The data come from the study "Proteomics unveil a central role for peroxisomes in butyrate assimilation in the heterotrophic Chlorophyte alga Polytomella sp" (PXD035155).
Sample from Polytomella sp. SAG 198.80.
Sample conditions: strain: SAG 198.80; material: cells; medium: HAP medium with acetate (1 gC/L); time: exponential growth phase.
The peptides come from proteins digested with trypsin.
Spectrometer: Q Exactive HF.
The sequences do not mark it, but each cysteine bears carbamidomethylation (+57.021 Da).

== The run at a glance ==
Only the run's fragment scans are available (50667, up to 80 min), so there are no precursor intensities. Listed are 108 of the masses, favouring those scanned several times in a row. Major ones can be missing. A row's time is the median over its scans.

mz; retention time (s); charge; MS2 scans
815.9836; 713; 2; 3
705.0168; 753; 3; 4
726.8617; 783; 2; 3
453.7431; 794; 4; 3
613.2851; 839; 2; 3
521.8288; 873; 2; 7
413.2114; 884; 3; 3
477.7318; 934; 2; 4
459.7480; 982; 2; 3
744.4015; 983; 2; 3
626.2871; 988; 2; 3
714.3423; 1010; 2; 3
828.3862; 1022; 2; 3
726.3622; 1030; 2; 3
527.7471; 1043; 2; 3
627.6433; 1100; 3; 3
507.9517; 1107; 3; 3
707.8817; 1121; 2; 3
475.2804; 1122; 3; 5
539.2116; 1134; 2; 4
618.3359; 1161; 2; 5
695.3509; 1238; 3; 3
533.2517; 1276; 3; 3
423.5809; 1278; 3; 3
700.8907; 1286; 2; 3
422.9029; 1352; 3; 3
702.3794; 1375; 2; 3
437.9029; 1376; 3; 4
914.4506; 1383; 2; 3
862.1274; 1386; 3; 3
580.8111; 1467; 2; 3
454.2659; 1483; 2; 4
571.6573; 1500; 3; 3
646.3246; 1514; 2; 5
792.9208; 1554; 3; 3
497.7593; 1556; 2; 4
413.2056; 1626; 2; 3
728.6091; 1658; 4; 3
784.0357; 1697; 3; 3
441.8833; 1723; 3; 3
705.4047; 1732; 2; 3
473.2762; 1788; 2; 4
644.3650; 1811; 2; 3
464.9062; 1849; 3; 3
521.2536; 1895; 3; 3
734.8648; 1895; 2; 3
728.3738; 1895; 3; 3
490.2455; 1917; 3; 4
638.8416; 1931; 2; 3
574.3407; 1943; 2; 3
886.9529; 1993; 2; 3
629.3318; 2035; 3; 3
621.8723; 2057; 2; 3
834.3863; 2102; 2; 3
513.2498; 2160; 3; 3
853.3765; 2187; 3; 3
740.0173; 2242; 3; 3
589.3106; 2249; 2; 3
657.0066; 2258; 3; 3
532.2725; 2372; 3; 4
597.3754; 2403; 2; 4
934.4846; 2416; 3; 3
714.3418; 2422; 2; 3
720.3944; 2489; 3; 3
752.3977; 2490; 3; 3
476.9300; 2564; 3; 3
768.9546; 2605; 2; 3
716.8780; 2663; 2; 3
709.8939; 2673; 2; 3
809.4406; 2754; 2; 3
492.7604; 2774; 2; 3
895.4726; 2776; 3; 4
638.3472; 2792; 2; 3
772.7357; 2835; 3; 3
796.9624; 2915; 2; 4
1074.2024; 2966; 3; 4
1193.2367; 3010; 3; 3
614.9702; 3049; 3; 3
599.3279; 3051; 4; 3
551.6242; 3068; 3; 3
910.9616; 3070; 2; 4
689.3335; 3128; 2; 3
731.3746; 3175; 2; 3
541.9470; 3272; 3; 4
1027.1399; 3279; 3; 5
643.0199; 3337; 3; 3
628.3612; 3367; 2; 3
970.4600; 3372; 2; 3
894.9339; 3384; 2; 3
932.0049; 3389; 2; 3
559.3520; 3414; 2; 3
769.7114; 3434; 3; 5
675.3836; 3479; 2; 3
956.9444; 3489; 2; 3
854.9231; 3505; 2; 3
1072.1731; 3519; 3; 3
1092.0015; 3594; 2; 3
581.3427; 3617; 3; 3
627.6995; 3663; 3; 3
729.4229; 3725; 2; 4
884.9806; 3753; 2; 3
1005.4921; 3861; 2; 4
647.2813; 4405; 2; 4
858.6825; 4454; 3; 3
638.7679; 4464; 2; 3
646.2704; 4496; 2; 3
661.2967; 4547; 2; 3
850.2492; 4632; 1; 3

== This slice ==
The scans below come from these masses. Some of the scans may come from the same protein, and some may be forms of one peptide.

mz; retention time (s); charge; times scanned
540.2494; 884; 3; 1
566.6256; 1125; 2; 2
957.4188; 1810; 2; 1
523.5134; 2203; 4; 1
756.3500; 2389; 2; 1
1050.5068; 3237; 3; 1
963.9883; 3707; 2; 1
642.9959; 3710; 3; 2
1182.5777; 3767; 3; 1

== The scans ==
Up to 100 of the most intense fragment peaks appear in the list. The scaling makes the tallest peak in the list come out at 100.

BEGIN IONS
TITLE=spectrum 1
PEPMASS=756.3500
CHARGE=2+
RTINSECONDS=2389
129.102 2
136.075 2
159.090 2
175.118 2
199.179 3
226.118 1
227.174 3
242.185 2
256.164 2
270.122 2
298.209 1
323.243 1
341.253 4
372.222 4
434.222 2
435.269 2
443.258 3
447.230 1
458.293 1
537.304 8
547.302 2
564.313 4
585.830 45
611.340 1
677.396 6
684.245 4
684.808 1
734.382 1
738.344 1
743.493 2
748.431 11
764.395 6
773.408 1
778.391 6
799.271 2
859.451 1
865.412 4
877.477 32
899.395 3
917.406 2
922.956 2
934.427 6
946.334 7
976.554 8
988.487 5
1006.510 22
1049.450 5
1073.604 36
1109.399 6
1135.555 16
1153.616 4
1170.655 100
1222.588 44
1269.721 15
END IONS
Peptide: TGMSEEEALEFIR 99%
Fragment annotation: y1+ = 175.118, y3+ = 435.269, y4+ = 564.313, y5+ = 677.396, y6+ = 748.431, y7+ = 877.477, y8+ = 1006.510, y9+ = 1135.555, y10+ = 1222.588

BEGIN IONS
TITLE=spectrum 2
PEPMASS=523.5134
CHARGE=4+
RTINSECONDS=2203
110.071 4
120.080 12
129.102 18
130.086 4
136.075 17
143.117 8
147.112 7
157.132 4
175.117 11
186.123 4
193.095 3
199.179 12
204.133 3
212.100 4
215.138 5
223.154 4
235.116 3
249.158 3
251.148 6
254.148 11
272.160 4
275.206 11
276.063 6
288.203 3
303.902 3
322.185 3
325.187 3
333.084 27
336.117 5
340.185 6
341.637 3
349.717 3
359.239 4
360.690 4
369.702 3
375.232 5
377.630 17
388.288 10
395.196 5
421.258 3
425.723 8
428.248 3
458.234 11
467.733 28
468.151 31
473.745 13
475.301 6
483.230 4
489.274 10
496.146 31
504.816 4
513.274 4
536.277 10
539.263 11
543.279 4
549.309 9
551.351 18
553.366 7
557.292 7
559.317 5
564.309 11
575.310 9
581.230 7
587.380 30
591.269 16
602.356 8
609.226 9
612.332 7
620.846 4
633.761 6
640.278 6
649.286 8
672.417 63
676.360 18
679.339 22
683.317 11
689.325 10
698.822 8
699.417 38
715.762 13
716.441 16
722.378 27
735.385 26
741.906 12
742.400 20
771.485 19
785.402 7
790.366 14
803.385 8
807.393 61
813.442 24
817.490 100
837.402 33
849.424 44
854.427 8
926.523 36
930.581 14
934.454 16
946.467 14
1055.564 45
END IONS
Peptide: no confident match

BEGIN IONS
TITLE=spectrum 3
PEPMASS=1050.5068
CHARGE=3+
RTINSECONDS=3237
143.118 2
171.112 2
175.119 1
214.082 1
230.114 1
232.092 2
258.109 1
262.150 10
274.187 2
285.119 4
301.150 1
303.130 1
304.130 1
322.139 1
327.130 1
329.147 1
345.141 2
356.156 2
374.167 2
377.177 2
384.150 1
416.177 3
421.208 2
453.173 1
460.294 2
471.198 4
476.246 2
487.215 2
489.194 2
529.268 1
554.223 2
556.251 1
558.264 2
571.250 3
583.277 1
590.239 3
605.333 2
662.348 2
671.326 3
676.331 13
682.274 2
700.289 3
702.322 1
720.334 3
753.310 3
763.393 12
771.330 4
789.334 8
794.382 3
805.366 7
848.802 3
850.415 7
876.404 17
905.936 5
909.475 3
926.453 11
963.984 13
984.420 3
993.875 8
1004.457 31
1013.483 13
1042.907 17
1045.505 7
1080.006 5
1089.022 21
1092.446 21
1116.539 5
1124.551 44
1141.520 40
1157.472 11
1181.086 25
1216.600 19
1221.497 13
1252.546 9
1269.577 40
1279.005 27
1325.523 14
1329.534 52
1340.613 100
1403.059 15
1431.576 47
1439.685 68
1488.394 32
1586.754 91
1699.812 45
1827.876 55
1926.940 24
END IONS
Peptide: SGSAADTQAIASYVQLFVAQHQAESGEEVR 99%
Fragment annotation: y1+ = 175.119, y2+ = 274.187, y6+ = 676.331, y7+ = 805.366, y8+ = 876.404, y9+ = 1004.457, y10+ = 1141.520, y11+ = 1269.577, y12+ = 1340.613, y13+ = 1439.685, y13++ = 720.334, y14+ = 1586.754, y15+ = 1699.812, y15++ = 850.415, y16+ = 1827.876, y17+ = 1926.940, y17++ = 963.984, y18++ = 1045.505, y19++ = 1089.022, y20++ = 1124.551, y21++ = 1181.086, y22++ = 1216.600, b3+ = 232.092, b4+ = 303.130, b5+ = 374.167, b6+ = 489.194, b7+ = 590.239, b9+ = 789.334, y11-NH3+ = 1252.546, y16-NH3++ = 905.936, b3-H2O+ = 214.082, b4-H2O+ = 285.119, b5-H2O+ = 356.156, b8-H2O+ = 700.289, b9-H2O+ = 771.330, int. VA-CO = 143.118, int. VA = 171.112, int. TQ = 230.114, int. AAD = 258.109, int. TQA = 301.150, int. ASY-H2O = 304.130, int. ASY = 322.139, int. DTQ-H2O = 327.130, int. QAE = 329.147, int. DTQ = 345.141, int. ADTQ = 416.177, int. ASYV = 421.208

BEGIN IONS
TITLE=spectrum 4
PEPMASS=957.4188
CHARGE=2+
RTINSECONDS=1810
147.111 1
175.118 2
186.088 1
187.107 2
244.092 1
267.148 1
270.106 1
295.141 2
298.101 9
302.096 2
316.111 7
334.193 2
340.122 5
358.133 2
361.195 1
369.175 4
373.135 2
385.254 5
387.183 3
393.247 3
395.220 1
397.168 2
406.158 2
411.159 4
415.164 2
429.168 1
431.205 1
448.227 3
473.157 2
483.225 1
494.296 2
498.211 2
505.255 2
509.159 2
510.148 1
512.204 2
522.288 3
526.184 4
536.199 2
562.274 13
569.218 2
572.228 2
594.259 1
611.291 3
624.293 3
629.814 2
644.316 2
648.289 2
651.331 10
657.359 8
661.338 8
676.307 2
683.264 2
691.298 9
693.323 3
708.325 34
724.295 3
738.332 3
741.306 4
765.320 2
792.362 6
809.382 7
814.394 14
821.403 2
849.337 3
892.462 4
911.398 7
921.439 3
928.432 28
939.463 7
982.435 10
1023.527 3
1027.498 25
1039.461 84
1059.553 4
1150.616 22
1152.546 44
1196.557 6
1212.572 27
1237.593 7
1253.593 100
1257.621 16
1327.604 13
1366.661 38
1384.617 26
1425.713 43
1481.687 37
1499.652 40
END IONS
Peptide: EADVDGDGQVNYEEFVK 99%
Fragment annotation: y1+ = 147.111, y3+ = 393.247, y4+ = 522.288, y5+ = 651.331, y6+ = 814.394, y7+ = 928.432, y8+ = 1027.498, y10+ = 1212.572, y11+ = 1327.604, y12+ = 1384.617, y13+ = 1499.652, b3+ = 316.111, y7-NH3+ = 911.398, b3-H2O+ = 298.101, b4-H2O+ = 397.168, b6-H2O+ = 569.218, int. GDGQ = 358.133, int. EEF = 406.158

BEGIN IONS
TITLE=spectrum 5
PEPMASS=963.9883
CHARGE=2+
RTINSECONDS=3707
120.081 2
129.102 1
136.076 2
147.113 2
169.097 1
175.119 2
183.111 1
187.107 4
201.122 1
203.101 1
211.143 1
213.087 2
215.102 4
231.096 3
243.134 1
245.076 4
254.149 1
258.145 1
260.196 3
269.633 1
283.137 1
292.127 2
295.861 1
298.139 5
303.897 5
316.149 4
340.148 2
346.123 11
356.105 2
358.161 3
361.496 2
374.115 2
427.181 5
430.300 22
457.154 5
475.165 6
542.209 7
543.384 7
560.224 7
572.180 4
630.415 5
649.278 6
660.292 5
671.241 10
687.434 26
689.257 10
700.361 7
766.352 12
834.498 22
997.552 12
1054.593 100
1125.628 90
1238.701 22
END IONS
Peptide: DVTEDEIAGYFGSIGILK 99%
Fragment annotation: y1+ = 147.113, y2+ = 260.196, y4+ = 430.300, y5+ = 543.384, y6+ = 630.415, y7+ = 687.434, y8+ = 834.498, y9+ = 997.552, y10+ = 1054.593, y11+ = 1125.628, y12+ = 1238.701, b2+ = 215.102, b3+ = 316.149, b5+ = 560.224, b6+ = 689.257, y1-H2O+ = 129.102, b3-H2O+ = 298.139, b4-H2O+ = 427.181, b5-H2O+ = 542.209, b6-H2O+ = 671.241, a2+ = 187.107, int. VT-H2O = 183.111, int. VT = 201.122, int. TE-CO = 203.101, int. TE-H2O = 213.087, int. TE = 231.096, int. EI = 243.134, int. ED = 245.076, int. GSI = 258.145, int. AGY = 292.127, int. DEI-H2O = 340.148, int. TED = 346.123, int. EDE-H2O = 356.105, int. DEI = 358.161, int. EDE = 374.115, int. TEDE = 475.165, imm F = 120.081, imm Y = 136.076

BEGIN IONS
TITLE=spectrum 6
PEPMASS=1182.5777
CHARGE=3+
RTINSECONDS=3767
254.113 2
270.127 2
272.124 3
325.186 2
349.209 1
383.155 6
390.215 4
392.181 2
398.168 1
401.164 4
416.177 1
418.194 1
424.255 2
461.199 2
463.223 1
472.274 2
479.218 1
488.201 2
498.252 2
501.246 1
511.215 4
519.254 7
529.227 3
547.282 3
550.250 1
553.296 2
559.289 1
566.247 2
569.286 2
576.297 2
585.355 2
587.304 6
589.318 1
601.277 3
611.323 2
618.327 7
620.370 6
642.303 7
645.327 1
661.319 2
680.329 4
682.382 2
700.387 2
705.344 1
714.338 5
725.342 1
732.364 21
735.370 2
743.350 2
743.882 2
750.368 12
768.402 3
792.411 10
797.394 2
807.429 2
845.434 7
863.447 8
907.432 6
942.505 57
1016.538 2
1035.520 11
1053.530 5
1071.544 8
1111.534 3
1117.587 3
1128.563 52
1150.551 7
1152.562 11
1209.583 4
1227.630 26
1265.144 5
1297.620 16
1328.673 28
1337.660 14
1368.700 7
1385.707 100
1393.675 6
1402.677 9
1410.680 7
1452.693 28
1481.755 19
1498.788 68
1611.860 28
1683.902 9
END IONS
Peptide: [Acetyl]-AGTEQLTEEQIAEFKEAFALFDKDGDGTITTK 90%
Fragment annotation: y3+ = 349.209, y6+ = 620.370, y7+ = 735.370, y8+ = 792.411, y9+ = 907.432, y10+ = 1035.520, y11+ = 1150.551, y12+ = 1297.620, y13+ = 1410.680, y14+ = 1481.755, y21++ = 1152.562, y24++ = 1337.660, y26++ = 1452.693, b3+ = 272.124, b4+ = 401.164, b5+ = 529.227, b6+ = 642.303, b7+ = 743.350, y13-NH3+ = 1393.675, y14-H2O++ = 732.364, y24-H2O++ = 1328.673, b3-H2O+ = 254.113, b4-H2O+ = 383.155, b5-H2O+ = 511.215, b7-H2O+ = 725.342, int. GTEQ = 416.177
Apparently also in the isolation window: YDLSSLAILGTVGEPINVEGWK, 2+, precursor 1181.12. Ions: y3+ = 390.215, b3+ = 392.181, y4+ = 519.254, b7+ = 750.368, b8+ = 863.447, y8+ = 942.505, y9+ = 1071.544, y10+ = 1128.563, y11+ = 1227.630, y13+ = 1385.707, y14+ = 1498.788, y15+ = 1611.860

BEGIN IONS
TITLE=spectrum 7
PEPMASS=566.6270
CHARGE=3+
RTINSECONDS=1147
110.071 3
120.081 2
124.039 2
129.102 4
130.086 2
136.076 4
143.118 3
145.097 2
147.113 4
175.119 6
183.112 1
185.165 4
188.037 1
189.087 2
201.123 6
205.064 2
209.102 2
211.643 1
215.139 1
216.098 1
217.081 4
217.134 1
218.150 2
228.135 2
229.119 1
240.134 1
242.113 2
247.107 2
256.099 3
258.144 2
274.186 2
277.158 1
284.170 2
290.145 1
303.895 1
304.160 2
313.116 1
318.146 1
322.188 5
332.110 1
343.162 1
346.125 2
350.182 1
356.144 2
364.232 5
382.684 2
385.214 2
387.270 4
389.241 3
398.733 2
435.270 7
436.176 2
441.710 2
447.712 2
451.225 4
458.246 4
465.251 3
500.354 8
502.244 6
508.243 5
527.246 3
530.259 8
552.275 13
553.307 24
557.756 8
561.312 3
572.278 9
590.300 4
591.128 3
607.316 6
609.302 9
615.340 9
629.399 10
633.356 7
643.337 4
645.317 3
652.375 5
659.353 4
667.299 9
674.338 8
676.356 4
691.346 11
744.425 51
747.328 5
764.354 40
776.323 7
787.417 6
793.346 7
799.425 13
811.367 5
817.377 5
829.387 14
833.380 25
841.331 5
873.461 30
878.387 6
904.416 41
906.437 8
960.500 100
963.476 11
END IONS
Peptide: LLHAIGSQNPDTEFR 99%
Fragment annotation: y1+ = 175.119, y2+ = 322.188, y3+ = 451.225, y4+ = 552.275, y5+ = 667.299, y6+ = 764.354, y6++ = 382.684, y7+ = 878.387, b3+ = 364.232, b4+ = 435.270, y6-NH3+ = 747.328, imm H = 110.071, imm F = 120.081

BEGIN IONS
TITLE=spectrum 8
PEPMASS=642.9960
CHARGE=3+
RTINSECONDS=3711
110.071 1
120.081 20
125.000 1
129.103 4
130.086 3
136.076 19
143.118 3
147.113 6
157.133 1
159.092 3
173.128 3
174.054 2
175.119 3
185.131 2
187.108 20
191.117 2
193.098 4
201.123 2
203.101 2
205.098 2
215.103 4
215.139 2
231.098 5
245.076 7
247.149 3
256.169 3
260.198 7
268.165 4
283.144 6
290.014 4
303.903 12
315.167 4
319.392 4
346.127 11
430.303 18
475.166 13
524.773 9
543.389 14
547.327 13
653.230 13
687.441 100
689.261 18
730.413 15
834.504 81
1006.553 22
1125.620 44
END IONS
Same neutral mass as scan 5, at another charge and at about the same time. Shared peaks include that scan's b6+, y1+, y2+, y4+, y5+, y7+, y8+ and y11+.
Peptide: DVTEDEIAGYFGSIGILK 99%
Fragment annotation: y1+ = 147.113, y2+ = 260.198, y4+ = 430.303, y5+ = 543.389, y7+ = 687.441, y8+ = 834.504, y11+ = 1125.620, b2+ = 215.103, b6+ = 689.261, y1-H2O+ = 129.103, y1-NH3+ = 130.086, a2+ = 187.108, int. VT-CO = 173.128, int. VT = 201.123, int. TE-CO = 203.101, int. FG = 205.098, int. TE = 231.098, int. ED = 245.076, int. GSIG = 315.167, int. TED = 346.127, int. TEDE = 475.166, imm F = 120.081, imm Y = 136.076

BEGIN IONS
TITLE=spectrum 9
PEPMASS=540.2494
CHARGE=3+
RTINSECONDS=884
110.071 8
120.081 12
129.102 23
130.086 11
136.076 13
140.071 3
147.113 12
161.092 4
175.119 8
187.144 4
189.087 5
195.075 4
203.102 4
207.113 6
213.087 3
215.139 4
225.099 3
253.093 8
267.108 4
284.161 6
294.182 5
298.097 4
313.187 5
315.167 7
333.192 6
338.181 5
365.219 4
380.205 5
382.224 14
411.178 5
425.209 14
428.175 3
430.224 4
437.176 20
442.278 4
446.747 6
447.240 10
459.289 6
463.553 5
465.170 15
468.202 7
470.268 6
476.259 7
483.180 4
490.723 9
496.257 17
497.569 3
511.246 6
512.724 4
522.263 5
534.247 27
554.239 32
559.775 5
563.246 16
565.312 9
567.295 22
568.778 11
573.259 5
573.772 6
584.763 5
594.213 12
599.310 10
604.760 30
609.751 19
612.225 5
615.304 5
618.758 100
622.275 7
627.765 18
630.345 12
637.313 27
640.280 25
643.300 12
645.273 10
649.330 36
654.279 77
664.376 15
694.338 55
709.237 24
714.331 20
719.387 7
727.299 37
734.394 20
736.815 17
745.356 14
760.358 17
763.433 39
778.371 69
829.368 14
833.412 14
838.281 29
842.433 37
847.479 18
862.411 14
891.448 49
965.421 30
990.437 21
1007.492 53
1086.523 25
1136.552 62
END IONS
Peptide: ETDHEDELREAFK 99%
Fragment annotation: y1+ = 147.113, y2+ = 294.182, y3+ = 365.219, y6+ = 763.433, y6++ = 382.224, y7++ = 446.747, y9+ = 1136.552, y9++ = 568.778, y10++ = 637.313, y10+++ = 425.209, y11+++ = 463.553, y12++ = 745.356, b4+ = 483.180, b5+ = 612.225, b9++ = 563.246, b10++ = 627.765, b12++ = 736.815, y1-H2O+ = 129.102, y1-NH3+ = 130.086, y4-H2O+ = 476.259, y9-H2O++ = 559.775, b2-H2O+ = 213.087, b4-H2O+ = 465.170, b5-H2O+ = 594.213, b6-H2O+ = 709.237, b7-H2O+ = 838.281, b9-H2O++ = 554.239, b10-H2O++ = 618.758, b11-H2O++ = 654.279, a2+ = 203.102, parent-H2O+++ = 534.247, int. LREA = 470.268, imm H = 110.071, imm F = 120.081

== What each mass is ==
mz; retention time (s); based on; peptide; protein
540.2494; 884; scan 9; ETDHEDELREAFK; EF-hand domain-containing protein (A0A6U0U086)
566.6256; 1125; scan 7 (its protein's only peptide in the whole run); LLHAIGSQNPDTEFR; Uncharacterized protein (A0A7S0V5M0) (rests on one peptide)
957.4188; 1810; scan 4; EADVDGDGQVNYEEFVK; EF-hand domain-containing protein (A0A6U0U086)
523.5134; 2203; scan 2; no label; -
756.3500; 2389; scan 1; TGMSEEEALEFIR; Proteasome subunit beta (A0A7S0VE54)
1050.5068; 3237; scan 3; SGSAADTQAIASYVQLFVAQHQAESGEEVR; Proteasome subunit beta (A0A7S0VE54)
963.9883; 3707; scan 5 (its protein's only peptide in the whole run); DVTEDEIAGYFGSIGILK; RRM domain-containing protein (A0A7S0YJD3) (rests on one peptide)
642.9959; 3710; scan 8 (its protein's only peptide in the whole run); DVTEDEIAGYFGSIGILK; RRM domain-containing protein (A0A7S0YJD3) (rests on one peptide)
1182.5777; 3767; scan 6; [Acetyl]-AGTEQLTEEQIAEFKEAFALFDKDGDGTITTK; EF-hand domain-containing protein (A0A6U0U086)

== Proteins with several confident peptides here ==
- Scans 1 and 3: 2 peptides of Proteasome subunit beta (PPAR00522_LOCUS15310, A0A7S0VE54, Polytomella parva). These scans cover residues 61-90 and 160-172 of its 229 residues.
- Scans 4, 6 and 9: 3 peptides of EF-hand domain-containing protein (PPAR00522_LOCUS3499, A0A6U0U086, Polytomella parva). These scans cover residues 2-33, 81-93 and 130-146 of its 152 residues.